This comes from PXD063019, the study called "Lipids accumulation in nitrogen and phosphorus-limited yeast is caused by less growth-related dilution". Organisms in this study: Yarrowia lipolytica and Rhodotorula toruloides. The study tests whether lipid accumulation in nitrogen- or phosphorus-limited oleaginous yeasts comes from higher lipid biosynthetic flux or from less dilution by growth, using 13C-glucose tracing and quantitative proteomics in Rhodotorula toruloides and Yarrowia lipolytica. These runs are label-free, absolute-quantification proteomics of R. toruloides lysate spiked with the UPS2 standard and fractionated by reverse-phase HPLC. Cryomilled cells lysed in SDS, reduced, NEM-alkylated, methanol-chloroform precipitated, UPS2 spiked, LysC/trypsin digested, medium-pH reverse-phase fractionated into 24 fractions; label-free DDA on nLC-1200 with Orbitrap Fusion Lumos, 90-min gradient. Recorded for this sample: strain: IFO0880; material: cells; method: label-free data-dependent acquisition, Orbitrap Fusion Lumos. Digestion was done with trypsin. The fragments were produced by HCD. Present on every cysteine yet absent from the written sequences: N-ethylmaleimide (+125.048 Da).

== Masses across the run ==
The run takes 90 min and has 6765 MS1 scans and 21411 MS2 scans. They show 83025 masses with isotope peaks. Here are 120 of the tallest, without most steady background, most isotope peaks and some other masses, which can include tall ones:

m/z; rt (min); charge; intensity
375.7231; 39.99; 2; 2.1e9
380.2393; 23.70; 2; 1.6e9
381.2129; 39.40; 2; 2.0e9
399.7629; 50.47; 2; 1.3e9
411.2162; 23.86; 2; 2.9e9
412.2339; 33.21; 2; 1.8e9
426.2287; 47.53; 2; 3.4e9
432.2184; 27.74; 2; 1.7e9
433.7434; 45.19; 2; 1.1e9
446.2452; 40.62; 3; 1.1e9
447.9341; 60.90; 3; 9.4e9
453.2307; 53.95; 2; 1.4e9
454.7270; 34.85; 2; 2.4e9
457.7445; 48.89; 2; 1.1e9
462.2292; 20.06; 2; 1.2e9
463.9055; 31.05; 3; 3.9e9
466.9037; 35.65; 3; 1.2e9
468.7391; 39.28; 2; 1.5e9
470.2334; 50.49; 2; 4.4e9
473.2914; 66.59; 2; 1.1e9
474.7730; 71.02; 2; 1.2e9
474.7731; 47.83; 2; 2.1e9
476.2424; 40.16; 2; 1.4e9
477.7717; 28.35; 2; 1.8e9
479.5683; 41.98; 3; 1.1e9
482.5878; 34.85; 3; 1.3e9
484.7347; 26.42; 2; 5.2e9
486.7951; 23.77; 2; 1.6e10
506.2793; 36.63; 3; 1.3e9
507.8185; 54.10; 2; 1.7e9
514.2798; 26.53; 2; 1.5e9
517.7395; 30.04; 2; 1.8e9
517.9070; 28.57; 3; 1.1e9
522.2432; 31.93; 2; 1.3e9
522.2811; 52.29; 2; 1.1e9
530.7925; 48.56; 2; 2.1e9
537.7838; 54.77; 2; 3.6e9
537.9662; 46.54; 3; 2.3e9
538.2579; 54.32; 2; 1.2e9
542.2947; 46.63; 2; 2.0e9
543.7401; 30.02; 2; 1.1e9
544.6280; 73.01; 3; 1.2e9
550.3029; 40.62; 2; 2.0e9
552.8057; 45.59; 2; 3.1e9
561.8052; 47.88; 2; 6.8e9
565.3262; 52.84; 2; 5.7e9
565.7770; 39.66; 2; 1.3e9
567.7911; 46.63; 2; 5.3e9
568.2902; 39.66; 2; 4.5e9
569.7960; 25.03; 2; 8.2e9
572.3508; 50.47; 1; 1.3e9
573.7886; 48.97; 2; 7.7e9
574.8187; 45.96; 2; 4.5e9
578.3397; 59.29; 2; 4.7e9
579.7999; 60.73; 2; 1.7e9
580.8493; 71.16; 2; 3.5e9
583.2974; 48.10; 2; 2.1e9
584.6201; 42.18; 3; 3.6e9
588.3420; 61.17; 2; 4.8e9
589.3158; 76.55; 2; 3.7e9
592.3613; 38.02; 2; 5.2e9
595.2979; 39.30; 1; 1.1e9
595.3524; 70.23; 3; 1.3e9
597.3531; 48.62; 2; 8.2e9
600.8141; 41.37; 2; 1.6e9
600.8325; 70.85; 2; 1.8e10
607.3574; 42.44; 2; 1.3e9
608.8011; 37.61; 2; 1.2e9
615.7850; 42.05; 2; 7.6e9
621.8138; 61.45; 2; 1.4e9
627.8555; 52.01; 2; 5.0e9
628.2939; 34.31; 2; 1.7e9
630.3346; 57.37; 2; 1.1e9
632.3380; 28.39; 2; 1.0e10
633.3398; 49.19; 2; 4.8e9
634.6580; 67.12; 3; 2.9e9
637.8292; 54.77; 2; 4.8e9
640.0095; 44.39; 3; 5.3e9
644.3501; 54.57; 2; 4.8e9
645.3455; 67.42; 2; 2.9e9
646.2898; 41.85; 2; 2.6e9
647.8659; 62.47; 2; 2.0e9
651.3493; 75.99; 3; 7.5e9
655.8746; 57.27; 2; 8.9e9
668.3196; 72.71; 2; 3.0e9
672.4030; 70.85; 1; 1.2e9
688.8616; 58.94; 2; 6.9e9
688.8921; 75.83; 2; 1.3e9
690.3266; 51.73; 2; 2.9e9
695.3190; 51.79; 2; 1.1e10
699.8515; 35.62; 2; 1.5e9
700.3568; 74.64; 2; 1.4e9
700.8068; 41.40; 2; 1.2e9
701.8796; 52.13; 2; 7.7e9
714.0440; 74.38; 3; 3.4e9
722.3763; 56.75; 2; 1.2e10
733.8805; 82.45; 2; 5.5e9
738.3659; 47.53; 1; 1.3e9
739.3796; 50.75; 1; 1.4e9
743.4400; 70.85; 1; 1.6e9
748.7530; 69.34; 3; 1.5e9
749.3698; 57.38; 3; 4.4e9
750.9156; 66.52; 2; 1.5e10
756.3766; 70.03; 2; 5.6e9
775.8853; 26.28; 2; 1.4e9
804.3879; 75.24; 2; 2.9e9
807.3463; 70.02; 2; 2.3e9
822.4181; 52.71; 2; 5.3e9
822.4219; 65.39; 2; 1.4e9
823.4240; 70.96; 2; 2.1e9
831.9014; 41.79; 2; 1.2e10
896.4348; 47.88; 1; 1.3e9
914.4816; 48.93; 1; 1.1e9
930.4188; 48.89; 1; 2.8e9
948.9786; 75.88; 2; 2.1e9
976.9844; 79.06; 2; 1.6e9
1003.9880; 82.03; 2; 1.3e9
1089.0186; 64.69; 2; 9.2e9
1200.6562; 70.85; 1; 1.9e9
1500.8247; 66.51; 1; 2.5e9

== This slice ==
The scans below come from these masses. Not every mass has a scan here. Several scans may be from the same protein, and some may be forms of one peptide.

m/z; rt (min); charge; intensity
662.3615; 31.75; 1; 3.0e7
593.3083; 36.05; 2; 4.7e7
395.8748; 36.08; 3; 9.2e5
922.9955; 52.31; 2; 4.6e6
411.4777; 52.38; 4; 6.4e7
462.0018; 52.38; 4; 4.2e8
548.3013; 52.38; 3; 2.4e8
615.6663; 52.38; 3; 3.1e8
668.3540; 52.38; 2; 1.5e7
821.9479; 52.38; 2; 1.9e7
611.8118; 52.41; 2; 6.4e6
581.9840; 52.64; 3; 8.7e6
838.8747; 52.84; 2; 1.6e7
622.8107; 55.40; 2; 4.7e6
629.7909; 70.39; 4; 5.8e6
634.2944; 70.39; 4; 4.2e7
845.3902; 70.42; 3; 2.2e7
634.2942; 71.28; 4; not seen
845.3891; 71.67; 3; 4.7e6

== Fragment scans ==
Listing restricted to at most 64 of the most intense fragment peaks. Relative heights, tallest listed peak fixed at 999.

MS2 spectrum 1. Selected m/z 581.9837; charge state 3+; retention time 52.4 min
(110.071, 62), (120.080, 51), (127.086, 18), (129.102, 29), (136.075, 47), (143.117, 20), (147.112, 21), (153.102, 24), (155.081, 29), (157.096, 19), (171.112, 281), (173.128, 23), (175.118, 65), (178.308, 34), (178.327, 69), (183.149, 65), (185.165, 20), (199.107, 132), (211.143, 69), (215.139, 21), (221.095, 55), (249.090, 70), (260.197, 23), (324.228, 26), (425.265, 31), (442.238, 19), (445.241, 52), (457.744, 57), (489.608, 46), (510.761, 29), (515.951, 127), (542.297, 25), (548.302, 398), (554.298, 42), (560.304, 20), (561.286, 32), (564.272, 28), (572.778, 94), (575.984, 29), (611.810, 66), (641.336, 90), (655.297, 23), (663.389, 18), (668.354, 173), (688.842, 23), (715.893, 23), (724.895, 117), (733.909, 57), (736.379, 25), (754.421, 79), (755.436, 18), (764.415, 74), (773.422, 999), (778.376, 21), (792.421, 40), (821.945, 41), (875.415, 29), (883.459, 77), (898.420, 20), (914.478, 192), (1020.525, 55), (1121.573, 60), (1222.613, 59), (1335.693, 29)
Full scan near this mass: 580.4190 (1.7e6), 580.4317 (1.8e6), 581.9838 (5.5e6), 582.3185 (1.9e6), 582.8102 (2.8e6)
ID: TPPILTTHELSEIHR
Posterior probability: 99%
Protein: argininosuccinate lyase (FGENESH: predicted gene_17.56, A0A0K3CRK9)
Matched peaks: 175.12 (y1) | 425.27 (y3) | 554.30 (y4) | 641.34 (y5) | 754.42 (y6) | 883.46 (y7) | 442.24 (y7++) | 1020.53 (y8) | 510.76 (y8++) | 1121.57 (y9) | 561.29 (y9++) | 1222.61 (y10) | 611.81 (y10++) | 1335.69 (y11) | 668.35 (y11++) | 724.90 (y12++) | 773.42 (y13++) | 515.95 (y13+++) | 821.95 (y14++) | 548.30 (y14+++) | 199.11 (b2) | 715.89 (y12-H2O++) | 764.42 (y13-H2O++) | 171.11 (a2) | 575.98 (p-H2O+++) | 183.15 (int. PI-CO) | 211.14 (int. PI) | 215.14 (int. LT) | 324.23 (int. PIL) | 110.07 (H immonium)

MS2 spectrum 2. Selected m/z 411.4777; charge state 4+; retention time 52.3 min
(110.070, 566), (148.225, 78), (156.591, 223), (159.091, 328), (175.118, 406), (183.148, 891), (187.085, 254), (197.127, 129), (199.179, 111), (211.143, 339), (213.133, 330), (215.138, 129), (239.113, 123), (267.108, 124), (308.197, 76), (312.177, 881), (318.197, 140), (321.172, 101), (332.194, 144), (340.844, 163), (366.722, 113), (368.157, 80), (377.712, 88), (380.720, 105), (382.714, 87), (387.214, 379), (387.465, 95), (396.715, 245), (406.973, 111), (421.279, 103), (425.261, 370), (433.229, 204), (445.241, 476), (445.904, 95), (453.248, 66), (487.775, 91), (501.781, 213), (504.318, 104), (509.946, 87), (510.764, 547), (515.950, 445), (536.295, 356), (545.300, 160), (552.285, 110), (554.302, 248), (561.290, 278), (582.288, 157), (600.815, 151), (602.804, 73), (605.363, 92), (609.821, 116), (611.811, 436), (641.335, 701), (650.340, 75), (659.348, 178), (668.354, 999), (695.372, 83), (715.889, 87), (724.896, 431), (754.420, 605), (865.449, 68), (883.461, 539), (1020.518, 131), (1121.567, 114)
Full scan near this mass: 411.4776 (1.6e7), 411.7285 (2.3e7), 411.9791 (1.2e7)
Against scan 1, this peptide measures about 101.05 Da lighter. The peaks in common include scan 1's y8, y8++, y9, y9++, y10++, y11++, y12++ and y13+++.
ID: PPILTTHELSEIHR
Posterior probability: 99%
Protein: argininosuccinate lyase (FGENESH: predicted gene_17.56, A0A0K3CRK9)
Matched peaks: 175.12 (y1) | 312.18 (y2) | 156.59 (y2++) | 425.26 (y3) | 213.13 (y3++) | 554.30 (y4) | 641.34 (y5) | 321.17 (y5++) | 754.42 (y6) | 377.71 (y6++) | 883.46 (y7) | 1020.52 (y8) | 510.76 (y8++) | 340.84 (y8+++) | 1121.57 (y9) | 561.29 (y9++) | 611.81 (y10++) | 668.35 (y11++) | 445.90 (y11+++) | 724.90 (y12++) | 515.95 (y13+++) | 387.21 (y13++++) | 308.20 (b3) | 421.28 (b4) | 380.72 (b7++) | 445.24 (b8++) | 501.78 (b9++) | 545.30 (b10++) | 609.82 (b11++) | 536.30 (y4-H2O) | 865.45 (y7-H2O) | 433.23 (y7-H2O++) | 552.29 (y9-H2O++) | 602.80 (y10-H2O++) | 659.35 (y11-H2O++) | 715.89 (y12-H2O++) | 504.32 (b5-H2O) | 605.36 (b6-H2O) | 600.82 (b11-H2O++) | 406.97 (p-H2O++++) | 183.15 (int. PI-CO) | 197.13 (int. LT-H2O) | 211.14 (int. PI) | 215.14 (int. LT) | 239.11 (int. TH) | 267.11 (int. HE) | 368.16 (int. THE) | 110.07 (H immonium) | 387.47 (y13++++ M+1)

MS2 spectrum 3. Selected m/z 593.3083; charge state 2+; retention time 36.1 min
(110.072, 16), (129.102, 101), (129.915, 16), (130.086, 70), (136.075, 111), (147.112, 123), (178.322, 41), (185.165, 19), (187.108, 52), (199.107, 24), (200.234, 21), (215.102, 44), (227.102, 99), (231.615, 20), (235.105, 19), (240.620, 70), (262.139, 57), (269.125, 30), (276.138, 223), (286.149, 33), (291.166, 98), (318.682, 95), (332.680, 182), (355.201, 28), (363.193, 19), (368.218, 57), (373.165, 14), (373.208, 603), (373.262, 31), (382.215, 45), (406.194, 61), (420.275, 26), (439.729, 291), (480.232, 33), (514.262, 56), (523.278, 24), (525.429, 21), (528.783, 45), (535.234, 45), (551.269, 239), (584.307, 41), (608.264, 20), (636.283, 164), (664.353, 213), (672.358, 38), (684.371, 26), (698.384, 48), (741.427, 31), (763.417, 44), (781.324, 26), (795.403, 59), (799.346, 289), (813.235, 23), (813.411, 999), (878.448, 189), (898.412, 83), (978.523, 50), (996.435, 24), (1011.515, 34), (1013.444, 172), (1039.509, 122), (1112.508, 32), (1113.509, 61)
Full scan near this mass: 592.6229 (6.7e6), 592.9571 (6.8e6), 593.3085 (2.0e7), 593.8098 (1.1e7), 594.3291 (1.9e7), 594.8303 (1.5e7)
ID: ERLDALDPEK
Posterior probability: 99%
Protein: Proteophosphoglycan ppg4 (FGENESH: predicted gene_6.334, A0A0K3CK08)
Matched peaks: 147.11 (y1) | 373.21 (y3) | 672.36 (y6) | 528.78 (y9++) | 286.15 (b2) | 514.26 (b4) | 698.38 (b6) | 813.41 (b7) | 1039.51 (b9) | 129.10 (y1-H2O) | 130.09 (y1-NH3) | 355.20 (y3-H2O) | 269.13 (b2-NH3) | 382.22 (b3-NH3) | 795.40 (b7-H2O) | 1011.52 (a9) | 584.31 (p-H2O++)
Another precursor seems to contribute: REHGALVDVYTEDGSK, charge 3, m/z 592.62; its peaks: 291.17 (y3) | 406.19 (y4) | 480.23 (b4) | 535.23 (y5) | 551.27 (b5) | 636.28 (y6) | 664.35 (b6) | 763.42 (b7) | 799.35 (y7) | 878.45 (b8) | 898.41 (y8) | 1013.44 (y9) | 1112.51 (y10)

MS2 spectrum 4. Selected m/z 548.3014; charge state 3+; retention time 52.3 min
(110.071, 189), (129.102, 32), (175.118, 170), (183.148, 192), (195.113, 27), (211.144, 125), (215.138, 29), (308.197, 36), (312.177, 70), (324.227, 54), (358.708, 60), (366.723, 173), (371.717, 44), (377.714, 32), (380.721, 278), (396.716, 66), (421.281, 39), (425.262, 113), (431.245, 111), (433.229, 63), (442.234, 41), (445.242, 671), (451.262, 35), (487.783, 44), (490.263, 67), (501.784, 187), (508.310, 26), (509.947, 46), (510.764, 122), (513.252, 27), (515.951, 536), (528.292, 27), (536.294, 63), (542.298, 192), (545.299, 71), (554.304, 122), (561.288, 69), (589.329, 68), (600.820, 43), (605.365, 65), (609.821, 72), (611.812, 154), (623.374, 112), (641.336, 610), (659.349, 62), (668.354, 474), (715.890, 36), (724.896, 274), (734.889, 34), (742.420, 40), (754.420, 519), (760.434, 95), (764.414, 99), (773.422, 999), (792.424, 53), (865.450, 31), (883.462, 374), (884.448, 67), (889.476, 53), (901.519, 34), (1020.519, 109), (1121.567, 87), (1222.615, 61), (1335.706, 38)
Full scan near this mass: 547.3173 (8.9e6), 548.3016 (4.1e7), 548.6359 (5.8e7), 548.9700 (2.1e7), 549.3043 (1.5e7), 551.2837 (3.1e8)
Same neutral mass as scan 2, at another charge and at about the same time. The peaks in common include that scan's y8, y8++, y9, y9++, y10++, y11++, y12++ and y13+++.
ID: PPILTTHELSEIHR
Posterior probability: 99%
Protein: argininosuccinate lyase (FGENESH: predicted gene_17.56, A0A0K3CRK9)
Matched peaks: 175.12 (y1) | 312.18 (y2) | 425.26 (y3) | 554.30 (y4) | 641.34 (y5) | 754.42 (y6) | 377.71 (y6++) | 883.46 (y7) | 442.23 (y7++) | 1020.52 (y8) | 510.76 (y8++) | 1121.57 (y9) | 561.29 (y9++) | 1222.62 (y10) | 611.81 (y10++) | 1335.71 (y11) | 668.35 (y11++) | 724.90 (y12++) | 773.42 (y13++) | 515.95 (y13+++) | 195.11 (b2) | 308.20 (b3) | 421.28 (b4) | 623.37 (b6) | 760.43 (b7) | 380.72 (b7++) | 889.48 (b8) | 445.24 (b8++) | 501.78 (b9++) | 545.30 (b10++) | 609.82 (b11++) | 734.89 (b13++) | 536.29 (y4-H2O) | 865.45 (y7-H2O) | 433.23 (y7-H2O++) | 659.35 (y11-H2O++) | 715.89 (y12-H2O++) | 764.41 (y13-H2O++) | 605.37 (b6-H2O) | 742.42 (b7-H2O) | 371.72 (b7-H2O++) | 600.82 (b11-H2O++) | 542.30 (p-H2O+++) | 183.15 (int. PI-CO) | 211.14 (int. PI) | 215.14 (int. LT) | 324.23 (int. PIL) | 110.07 (H immonium)

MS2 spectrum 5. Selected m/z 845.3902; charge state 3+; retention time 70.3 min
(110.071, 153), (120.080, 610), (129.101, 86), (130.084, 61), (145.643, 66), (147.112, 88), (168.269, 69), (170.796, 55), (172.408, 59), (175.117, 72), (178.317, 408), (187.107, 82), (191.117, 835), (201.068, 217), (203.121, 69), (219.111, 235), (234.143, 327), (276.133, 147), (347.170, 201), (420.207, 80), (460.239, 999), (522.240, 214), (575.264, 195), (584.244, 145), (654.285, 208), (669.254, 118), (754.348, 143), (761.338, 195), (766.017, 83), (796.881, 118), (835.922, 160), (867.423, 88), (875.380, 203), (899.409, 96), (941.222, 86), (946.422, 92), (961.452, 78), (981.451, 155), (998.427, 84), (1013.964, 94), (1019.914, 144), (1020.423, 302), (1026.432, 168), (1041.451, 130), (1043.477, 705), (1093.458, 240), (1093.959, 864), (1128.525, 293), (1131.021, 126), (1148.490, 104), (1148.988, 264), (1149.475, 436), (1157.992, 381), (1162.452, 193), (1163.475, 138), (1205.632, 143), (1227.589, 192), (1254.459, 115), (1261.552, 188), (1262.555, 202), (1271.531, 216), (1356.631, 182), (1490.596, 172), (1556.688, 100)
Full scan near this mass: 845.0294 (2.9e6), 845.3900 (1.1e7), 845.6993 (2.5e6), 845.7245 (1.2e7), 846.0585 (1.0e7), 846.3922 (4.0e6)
ID: SVSPHFGDDVHEVFNFETSVER
Posterior probability: 99%
Protein: argininosuccinate lyase (FGENESH: predicted gene_17.56, A0A0K3CRK9)
Matched peaks: 175.12 (y1) | 867.42 (y7) | 981.45 (y8) | 1128.53 (y9) | 1227.59 (y10) | 1356.63 (y11) | 796.88 (y13++) | 1013.96 (y17++) | 1131.02 (y19++) | 187.11 (b2) | 1041.45 (b10) | 654.29 (b12++) | 899.41 (b16-NH3++) | 110.07 (H immonium) | 120.08 (F immonium)

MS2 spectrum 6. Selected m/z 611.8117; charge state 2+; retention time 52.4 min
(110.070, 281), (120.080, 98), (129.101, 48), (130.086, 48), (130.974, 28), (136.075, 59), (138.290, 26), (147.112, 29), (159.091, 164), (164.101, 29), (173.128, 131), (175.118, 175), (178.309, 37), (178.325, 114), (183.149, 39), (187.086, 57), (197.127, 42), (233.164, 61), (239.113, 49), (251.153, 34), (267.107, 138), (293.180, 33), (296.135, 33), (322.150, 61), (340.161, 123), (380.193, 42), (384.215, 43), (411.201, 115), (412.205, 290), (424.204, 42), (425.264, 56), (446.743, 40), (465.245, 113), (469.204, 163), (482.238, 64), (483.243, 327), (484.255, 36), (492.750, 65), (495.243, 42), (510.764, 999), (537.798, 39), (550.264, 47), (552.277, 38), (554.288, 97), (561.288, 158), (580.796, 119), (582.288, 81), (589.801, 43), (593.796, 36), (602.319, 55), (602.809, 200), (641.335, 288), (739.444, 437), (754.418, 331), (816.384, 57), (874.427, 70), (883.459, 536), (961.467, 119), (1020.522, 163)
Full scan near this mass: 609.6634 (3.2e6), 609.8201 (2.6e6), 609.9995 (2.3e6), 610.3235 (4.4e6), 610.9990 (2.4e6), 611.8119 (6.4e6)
Compared with scan 2, this peptide measures about 420.27 Da lighter. The two peak together, so the shorter may have broken off the longer in the ion source. Shared peaks include scan 2's y1, y3, y5, y6, y7, y8, y8++ and y9++.
ID: TTHELSEIHR
Posterior probability: 99%
Protein: argininosuccinate lyase (FGENESH: predicted gene_17.56, A0A0K3CRK9)
Matched peaks: 175.12 (y1) | 425.26 (y3) | 641.34 (y5) | 754.42 (y6) | 883.46 (y7) | 1020.52 (y8) | 510.76 (y8++) | 561.29 (y9++) | 340.16 (b3) | 469.20 (b4) | 582.29 (b5) | 552.28 (y9-H2O++) | 322.15 (b3-H2O) | 554.29 (a5) | 602.81 (p-H2O++) | 239.11 (int. TH) | 267.11 (int. HE) | 380.19 (int. HEL) | 110.07 (H immonium)

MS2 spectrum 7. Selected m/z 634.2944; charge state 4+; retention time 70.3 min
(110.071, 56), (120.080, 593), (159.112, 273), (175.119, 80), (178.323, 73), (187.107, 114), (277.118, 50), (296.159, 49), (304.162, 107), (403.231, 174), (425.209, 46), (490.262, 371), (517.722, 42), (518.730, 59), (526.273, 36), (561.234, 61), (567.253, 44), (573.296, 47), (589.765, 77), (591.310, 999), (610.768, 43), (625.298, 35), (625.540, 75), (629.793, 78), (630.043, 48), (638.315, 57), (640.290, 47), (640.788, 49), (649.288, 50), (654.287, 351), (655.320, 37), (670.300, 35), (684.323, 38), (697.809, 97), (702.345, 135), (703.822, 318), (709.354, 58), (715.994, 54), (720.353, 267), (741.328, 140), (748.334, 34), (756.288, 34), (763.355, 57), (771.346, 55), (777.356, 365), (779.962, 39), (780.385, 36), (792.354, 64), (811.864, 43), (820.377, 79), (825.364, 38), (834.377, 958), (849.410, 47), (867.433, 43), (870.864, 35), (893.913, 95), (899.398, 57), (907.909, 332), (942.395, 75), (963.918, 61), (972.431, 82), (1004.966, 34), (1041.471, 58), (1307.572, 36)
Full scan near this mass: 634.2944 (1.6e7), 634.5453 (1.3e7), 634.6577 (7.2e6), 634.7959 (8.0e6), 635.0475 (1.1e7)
The same neutral mass as scan 5, at another charge and at about the same time. The peaks in common include that scan's b2, b10, b12++ and y1.
ID: SVSPHFGDDVHEVFNFETSVER
Posterior probability: 99%
Protein: argininosuccinate lyase (FGENESH: predicted gene_17.56, A0A0K3CRK9)
Matched peaks: 175.12 (y1) | 304.16 (y2) | 403.23 (y3) | 490.26 (y4) | 591.31 (y5) | 296.16 (y5++) | 720.35 (y6) | 187.11 (b2) | 655.32 (b6) | 942.40 (b9) | 1041.47 (b10) | 589.77 (b11++) | 1307.57 (b12) | 654.29 (b12++) | 703.82 (b13++) | 777.36 (b14++) | 834.38 (b15++) | 907.91 (b16++) | 972.43 (b17++) | 573.30 (y5-H2O) | 702.35 (y6-H2O) | 849.41 (y7-H2O) | 425.21 (y7-H2O++) | 825.36 (b15-H2O++) | 899.40 (b16-NH3++) | 963.92 (b17-NH3++) | 159.11 (a2) | 629.79 (p-H2O++++) | 630.04 (p-NH3++++) | 277.12 (int. FE) | 110.07 (H immonium) | 120.08 (F immonium)

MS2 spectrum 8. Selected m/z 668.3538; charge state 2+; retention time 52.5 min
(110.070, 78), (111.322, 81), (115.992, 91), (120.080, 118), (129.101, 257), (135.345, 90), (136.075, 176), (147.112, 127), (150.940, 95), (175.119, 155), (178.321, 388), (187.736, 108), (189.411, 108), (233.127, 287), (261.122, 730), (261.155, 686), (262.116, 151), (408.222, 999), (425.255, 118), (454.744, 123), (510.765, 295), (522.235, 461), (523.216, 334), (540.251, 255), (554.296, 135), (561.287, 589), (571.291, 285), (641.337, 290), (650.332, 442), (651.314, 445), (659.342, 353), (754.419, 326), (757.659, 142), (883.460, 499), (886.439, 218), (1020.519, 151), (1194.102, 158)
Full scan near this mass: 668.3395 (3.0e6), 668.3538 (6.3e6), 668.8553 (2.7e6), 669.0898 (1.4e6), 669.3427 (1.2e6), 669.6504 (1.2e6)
Against scan 6, this peptide measures about 113.08 Da heavier. The two peak together, so the shorter may have broken off the longer in the ion source. The peaks in common include scan 6's y1, y3, y5, y6, y7, y8, y8++ and y9++.
ID: LTTHELSEIHR
Posterior probability: 99%
Protein: argininosuccinate lyase (FGENESH: predicted gene_17.56, A0A0K3CRK9)
Matched peaks: 175.12 (y1) | 425.26 (y3) | 554.30 (y4) | 641.34 (y5) | 754.42 (y6) | 883.46 (y7) | 1020.52 (y8) | 510.77 (y8++) | 561.29 (y9++) | 659.34 (p-H2O++) | 110.07 (H immonium)

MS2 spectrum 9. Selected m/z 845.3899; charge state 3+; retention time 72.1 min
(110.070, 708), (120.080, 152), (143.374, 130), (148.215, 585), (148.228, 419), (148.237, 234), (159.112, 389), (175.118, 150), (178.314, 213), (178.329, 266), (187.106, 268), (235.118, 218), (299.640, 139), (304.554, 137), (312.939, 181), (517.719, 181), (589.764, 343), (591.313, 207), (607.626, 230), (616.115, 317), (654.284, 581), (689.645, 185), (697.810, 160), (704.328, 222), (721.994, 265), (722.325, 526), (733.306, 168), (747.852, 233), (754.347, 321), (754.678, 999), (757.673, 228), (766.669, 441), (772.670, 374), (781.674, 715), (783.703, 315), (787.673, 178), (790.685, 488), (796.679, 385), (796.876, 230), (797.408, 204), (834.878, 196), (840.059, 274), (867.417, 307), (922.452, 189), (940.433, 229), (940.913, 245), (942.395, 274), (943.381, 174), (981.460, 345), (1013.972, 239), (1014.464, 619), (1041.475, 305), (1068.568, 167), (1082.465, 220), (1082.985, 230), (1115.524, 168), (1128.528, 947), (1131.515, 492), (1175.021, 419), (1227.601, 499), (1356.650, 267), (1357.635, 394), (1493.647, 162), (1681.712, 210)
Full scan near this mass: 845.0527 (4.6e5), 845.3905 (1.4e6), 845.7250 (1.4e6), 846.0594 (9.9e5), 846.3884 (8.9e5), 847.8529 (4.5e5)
The same neutral mass as scan 7, in a different charge state, but 2 min later. Shared peaks include scan 7's b2, b9, b10, b11++, b12++, y1 and y5.
ID: SVSPHFGDDVHEVFNFETSVER
Posterior probability: 99%
Protein: argininosuccinate lyase (FGENESH: predicted gene_17.56, A0A0K3CRK9)
Matched peaks: 175.12 (y1) | 591.31 (y5) | 867.42 (y7) | 981.46 (y8) | 1128.53 (y9) | 1227.60 (y10) | 1356.65 (y11) | 796.88 (y13++) | 940.43 (y16++) | 1013.97 (y17++) | 754.35 (y19+++) | 187.11 (b2) | 942.40 (b9) | 1041.48 (b10) | 589.76 (b11++) | 654.28 (b12++) | 159.11 (a2) | 110.07 (H immonium) | 120.08 (F immonium)

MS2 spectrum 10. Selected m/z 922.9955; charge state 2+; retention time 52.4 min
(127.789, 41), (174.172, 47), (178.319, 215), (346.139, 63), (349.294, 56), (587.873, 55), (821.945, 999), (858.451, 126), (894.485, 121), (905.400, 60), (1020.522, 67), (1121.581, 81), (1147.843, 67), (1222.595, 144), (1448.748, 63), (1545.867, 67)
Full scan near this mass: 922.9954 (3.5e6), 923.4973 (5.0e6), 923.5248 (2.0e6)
Compared with scan 1, the neutral mass is about 101.05 Da heavier. Recurring here: that scan's y8, y9, y10 and y14++.
ID: TTPPILTTHELSEIHR
Posterior probability: 90%
Protein: argininosuccinate lyase (FGENESH: predicted gene_17.56, A0A0K3CRK9)
Matched peaks: 1020.52 (y8) | 1121.58 (y9) | 1222.60 (y10) | 1545.87 (y13) | 821.95 (y14++)

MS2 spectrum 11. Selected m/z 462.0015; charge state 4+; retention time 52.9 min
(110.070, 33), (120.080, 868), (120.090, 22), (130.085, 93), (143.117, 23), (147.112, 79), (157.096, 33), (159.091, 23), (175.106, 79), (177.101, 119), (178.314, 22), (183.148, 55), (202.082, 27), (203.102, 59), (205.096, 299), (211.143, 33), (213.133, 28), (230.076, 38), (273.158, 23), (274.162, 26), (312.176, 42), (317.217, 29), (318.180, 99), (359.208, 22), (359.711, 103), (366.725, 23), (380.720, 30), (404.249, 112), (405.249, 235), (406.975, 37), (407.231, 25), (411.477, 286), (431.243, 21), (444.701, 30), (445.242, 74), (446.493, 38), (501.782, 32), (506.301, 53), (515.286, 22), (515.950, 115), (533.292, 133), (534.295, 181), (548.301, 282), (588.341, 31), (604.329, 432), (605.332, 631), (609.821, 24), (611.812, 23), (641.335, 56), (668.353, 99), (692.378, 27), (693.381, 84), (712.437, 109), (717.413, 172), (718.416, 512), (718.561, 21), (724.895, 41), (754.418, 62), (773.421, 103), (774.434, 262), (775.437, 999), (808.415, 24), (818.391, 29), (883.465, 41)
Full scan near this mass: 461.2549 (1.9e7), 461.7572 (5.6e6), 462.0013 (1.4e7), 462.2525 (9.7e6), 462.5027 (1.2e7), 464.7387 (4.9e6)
Compared with scan 1, the neutral mass is about 101.05 Da heavier. The peaks in common include scan 1's y6, y7, y10++, y11++, y12++, y13++, y13+++ and y14+++.
ID: TTPPILTTHELSEIHR
Posterior probability: 90%
Protein: argininosuccinate lyase (FGENESH: predicted gene_17.56, A0A0K3CRK9)
Matched peaks: 312.18 (y2) | 213.13 (y3++) | 641.34 (y5) | 754.42 (y6) | 883.47 (y7) | 611.81 (y10++) | 668.35 (y11++) | 724.90 (y12++) | 773.42 (y13++) | 515.95 (y13+++) | 548.30 (y14+++) | 411.48 (y14++++) | 203.10 (b2) | 175.11 (a2) | 110.07 (H immonium)

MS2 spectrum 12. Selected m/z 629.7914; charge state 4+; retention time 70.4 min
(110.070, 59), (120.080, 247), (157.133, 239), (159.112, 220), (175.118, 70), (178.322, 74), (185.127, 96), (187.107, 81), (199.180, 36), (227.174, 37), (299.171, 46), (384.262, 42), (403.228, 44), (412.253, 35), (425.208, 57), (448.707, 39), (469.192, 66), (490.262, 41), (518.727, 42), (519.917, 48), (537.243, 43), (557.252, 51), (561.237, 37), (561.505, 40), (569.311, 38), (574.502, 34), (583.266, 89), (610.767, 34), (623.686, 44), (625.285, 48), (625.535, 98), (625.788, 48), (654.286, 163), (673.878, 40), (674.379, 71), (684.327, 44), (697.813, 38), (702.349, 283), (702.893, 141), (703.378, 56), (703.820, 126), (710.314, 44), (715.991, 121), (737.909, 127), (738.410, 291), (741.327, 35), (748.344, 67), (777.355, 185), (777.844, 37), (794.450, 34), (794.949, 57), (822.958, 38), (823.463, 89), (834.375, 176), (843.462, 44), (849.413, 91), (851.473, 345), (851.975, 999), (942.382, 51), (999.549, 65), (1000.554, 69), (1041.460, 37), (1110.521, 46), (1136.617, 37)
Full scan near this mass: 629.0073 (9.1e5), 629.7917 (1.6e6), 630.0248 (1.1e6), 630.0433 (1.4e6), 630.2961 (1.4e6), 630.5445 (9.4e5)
Relative to scan 9, the neutral mass is about 18.01 Da lighter. Shared peaks include scan 9's b2, b10, b12++ and y1. Shifted by that mass, divided by the ion's charge: that scan's y7 to 849.41, y9 to 1110.52, y19+++ to 748.34.
ID: SVSPHFGDDVHEVFNFET[Dehydrated]SVER
Posterior probability: 60%
Runners-up: SVSPHFGDDVHEVFNFE[Dehydrated]TSVER (confidence 25%); something else (confidence 15%)
Localization is not certain.
Protein: argininosuccinate lyase (FGENESH: predicted gene_17.56, A0A0K3CRK9)
Matched peaks (top candidate): 175.12 (y1) | 403.23 (y3) | 490.26 (y4) | 849.41 (y7) | 425.21 (y7++) | 1110.52 (y9) | 715.99 (y18+++) | 748.34 (y19+++) | 561.51 (y19++++) | 583.27 (y20++++) | 187.11 (b2) | 1041.46 (b10) | 654.29 (b12++) | 703.82 (b13++) | 777.36 (b14++) | 834.38 (b15++) | 684.33 (y6-H2O) | 159.11 (a2) | 625.29 (p-H2O++++) | 625.54 (p-NH3++++) | 110.07 (H immonium) | 120.08 (F immonium) | 625.79 (p-NH3++++ M+1)

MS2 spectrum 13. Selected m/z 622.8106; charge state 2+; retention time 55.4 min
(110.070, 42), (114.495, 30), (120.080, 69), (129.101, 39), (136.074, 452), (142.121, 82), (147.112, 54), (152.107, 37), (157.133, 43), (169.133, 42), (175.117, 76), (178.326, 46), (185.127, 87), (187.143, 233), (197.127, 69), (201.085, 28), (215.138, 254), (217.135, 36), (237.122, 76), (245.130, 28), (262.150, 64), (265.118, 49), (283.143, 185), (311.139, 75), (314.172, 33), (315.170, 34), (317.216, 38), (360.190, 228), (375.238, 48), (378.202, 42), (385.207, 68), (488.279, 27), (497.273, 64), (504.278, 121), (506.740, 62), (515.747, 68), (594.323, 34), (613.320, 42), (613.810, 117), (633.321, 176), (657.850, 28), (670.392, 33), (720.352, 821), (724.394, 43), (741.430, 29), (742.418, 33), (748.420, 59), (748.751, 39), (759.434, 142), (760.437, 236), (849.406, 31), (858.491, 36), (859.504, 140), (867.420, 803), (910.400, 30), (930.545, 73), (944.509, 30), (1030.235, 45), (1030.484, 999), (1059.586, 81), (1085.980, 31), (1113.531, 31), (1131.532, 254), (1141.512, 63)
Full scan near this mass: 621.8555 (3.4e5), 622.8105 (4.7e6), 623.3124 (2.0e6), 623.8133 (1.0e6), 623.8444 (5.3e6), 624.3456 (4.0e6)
ID: LTYFSEELSR
Posterior probability: 99%
Protein: BY PROTMAP: gi|342321383|gb|EGU13317.1| putative Serine/threonine-protein kinase [Rhodotorula glutinis ATCC 204091] (FGENESH: predicted gene_2.308, A0A0K3C8U6)
Matched peaks: 175.12 (y1) | 262.15 (y2) | 375.24 (y3) | 504.28 (y4) | 633.32 (y5) | 720.35 (y6) | 867.42 (y7) | 1030.48 (y8) | 515.75 (y8++) | 1131.53 (y9) | 215.14 (b2) | 378.20 (b3) | 849.41 (y7-H2O) | 506.74 (y8-H2O++) | 1113.53 (y9-H2O) | 197.13 (b2-H2O) | 360.19 (b3-H2O) | 187.14 (a2) | 613.81 (p-H2O++) | 237.12 (int. TY-CO) | 265.12 (int. TY) | 283.14 (int. YF-CO) | 311.14 (int. YF) | 120.08 (F immonium) | 136.07 (Y immonium)

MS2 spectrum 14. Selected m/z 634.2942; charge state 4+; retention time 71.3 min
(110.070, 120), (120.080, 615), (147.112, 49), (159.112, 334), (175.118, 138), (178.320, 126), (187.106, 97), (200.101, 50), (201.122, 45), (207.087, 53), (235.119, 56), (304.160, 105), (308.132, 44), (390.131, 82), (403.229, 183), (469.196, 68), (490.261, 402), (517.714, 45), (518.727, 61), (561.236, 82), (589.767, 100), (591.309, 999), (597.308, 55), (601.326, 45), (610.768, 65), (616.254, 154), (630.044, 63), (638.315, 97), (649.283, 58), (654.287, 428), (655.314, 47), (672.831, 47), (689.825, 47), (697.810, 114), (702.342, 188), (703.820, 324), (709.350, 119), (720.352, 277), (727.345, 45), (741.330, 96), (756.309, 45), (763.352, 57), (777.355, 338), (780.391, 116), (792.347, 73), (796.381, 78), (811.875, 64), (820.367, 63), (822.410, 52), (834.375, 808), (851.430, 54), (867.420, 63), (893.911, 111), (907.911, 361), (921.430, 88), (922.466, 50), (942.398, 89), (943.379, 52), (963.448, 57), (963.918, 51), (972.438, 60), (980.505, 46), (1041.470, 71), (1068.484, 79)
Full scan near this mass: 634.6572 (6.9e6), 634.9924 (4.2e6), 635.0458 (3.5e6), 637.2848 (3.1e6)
The same neutral mass as scan 9, at another charge. The peaks in common include that scan's b2, b9, b10, b11++, b12++, y1, y5 and y7.
ID: SVSPHFGDDVHEVFNFETSVER
Posterior probability: 99%
Protein: argininosuccinate lyase (FGENESH: predicted gene_17.56, A0A0K3CRK9)
Matched peaks: 175.12 (y1) | 304.16 (y2) | 403.23 (y3) | 490.26 (y4) | 591.31 (y5) | 720.35 (y6) | 867.42 (y7) | 187.11 (b2) | 655.31 (b6) | 942.40 (b9) | 1041.47 (b10) | 589.77 (b11++) | 654.29 (b12++) | 703.82 (b13++) | 777.36 (b14++) | 834.38 (b15++) | 907.91 (b16++) | 972.44 (b17++) | 702.34 (y6-H2O) | 963.45 (y8-H2O) | 963.92 (b17-NH3++) | 159.11 (a2) | 630.04 (p-NH3++++) | 235.12 (int. PH) | 110.07 (H immonium) | 120.08 (F immonium)
Another precursor seems to contribute: SELSHELIAAAAAYEAQK, charge 3, m/z 634.66; its peaks: 147.11 (y1) | 638.32 (y5) | 709.35 (y6) | 780.39 (y7) | 796.38 (b7) | 851.43 (y8) | 922.47 (y9) | 980.51 (b9)

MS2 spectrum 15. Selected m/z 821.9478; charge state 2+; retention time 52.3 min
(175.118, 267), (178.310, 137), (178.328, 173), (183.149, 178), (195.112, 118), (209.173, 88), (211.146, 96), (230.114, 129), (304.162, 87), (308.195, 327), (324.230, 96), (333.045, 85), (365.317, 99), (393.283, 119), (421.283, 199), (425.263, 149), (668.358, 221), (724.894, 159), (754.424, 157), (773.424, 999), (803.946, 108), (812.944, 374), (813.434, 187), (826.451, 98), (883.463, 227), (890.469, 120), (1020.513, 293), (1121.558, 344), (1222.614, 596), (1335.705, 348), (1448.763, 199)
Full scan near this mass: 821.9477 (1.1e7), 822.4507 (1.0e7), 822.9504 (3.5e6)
Same neutral mass as scan 2, in a different charge state and at about the same time. The peaks in common include scan 2's y1, y3, y6, y7, y8, y9, y11++ and y12++.
ID: PPILTTHELSEIHR
Posterior probability: 99%
Protein: argininosuccinate lyase (FGENESH: predicted gene_17.56, A0A0K3CRK9)
Matched peaks: 175.12 (y1) | 425.26 (y3) | 754.42 (y6) | 883.46 (y7) | 1020.51 (y8) | 1121.56 (y9) | 1222.61 (y10) | 1335.71 (y11) | 668.36 (y11++) | 1448.76 (y12) | 724.89 (y12++) | 773.42 (y13++) | 195.11 (b2) | 308.20 (b3) | 421.28 (b4) | 393.28 (a4) | 812.94 (p-H2O++) | 813.43 (p-NH3++) | 183.15 (int. PI-CO) | 211.15 (int. PI) | 324.23 (int. PIL)

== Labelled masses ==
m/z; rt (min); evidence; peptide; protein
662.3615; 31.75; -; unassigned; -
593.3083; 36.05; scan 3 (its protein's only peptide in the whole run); ERLDALDPEK; Proteophosphoglycan ppg4 (A0A0K3CK08) (rests on one peptide)
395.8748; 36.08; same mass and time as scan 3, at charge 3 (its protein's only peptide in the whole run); ERLDALDPEK; Proteophosphoglycan ppg4 (A0A0K3CK08) (rests on one peptide)
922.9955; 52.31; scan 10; TTPPILTTHELSEIHR; argininosuccinate lyase (A0A0K3CRK9)
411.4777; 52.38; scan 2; PPILTTHELSEIHR; argininosuccinate lyase (A0A0K3CRK9)
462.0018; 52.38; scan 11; TTPPILTTHELSEIHR; argininosuccinate lyase (A0A0K3CRK9)
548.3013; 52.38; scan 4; PPILTTHELSEIHR; argininosuccinate lyase (A0A0K3CRK9)
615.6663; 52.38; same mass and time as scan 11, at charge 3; TTPPILTTHELSEIHR; argininosuccinate lyase (A0A0K3CRK9)
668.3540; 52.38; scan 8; LTTHELSEIHR; argininosuccinate lyase (A0A0K3CRK9)
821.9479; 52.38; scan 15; PPILTTHELSEIHR; argininosuccinate lyase (A0A0K3CRK9)
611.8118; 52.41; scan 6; TTHELSEIHR; argininosuccinate lyase (A0A0K3CRK9)
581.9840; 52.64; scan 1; TPPILTTHELSEIHR; argininosuccinate lyase (A0A0K3CRK9)
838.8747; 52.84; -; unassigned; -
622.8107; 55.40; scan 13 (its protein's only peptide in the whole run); LTYFSEELSR; BY PROTMAP: gi|342321383|gb|EGU13317.1| putative Serine/threonine-protein kinase [Rhodotorula glutinis ATCC 204091] (A0A0K3C8U6) (rests on one peptide)
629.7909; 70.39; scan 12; SVSPHFGDDVHEVFNFET[Dehydrated]SVER (site uncertain); argininosuccinate lyase (A0A0K3CRK9)
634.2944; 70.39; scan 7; SVSPHFGDDVHEVFNFETSVER; argininosuccinate lyase (A0A0K3CRK9)
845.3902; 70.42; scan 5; SVSPHFGDDVHEVFNFETSVER; argininosuccinate lyase (A0A0K3CRK9)
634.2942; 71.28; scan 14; SVSPHFGDDVHEVFNFETSVER; argininosuccinate lyase (A0A0K3CRK9)
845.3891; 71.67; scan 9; SVSPHFGDDVHEVFNFETSVER; argininosuccinate lyase (A0A0K3CRK9)

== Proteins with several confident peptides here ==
- Scans 1, 2, 4, 5, 6, 7, 8, 9, 10, 11, 12, 14 and 15: 6 peptides of argininosuccinate lyase (FGENESH: predicted gene_17.56, A0A0K3CRK9). These scans cover residues 53-68 and 419-440 of its 468 residues.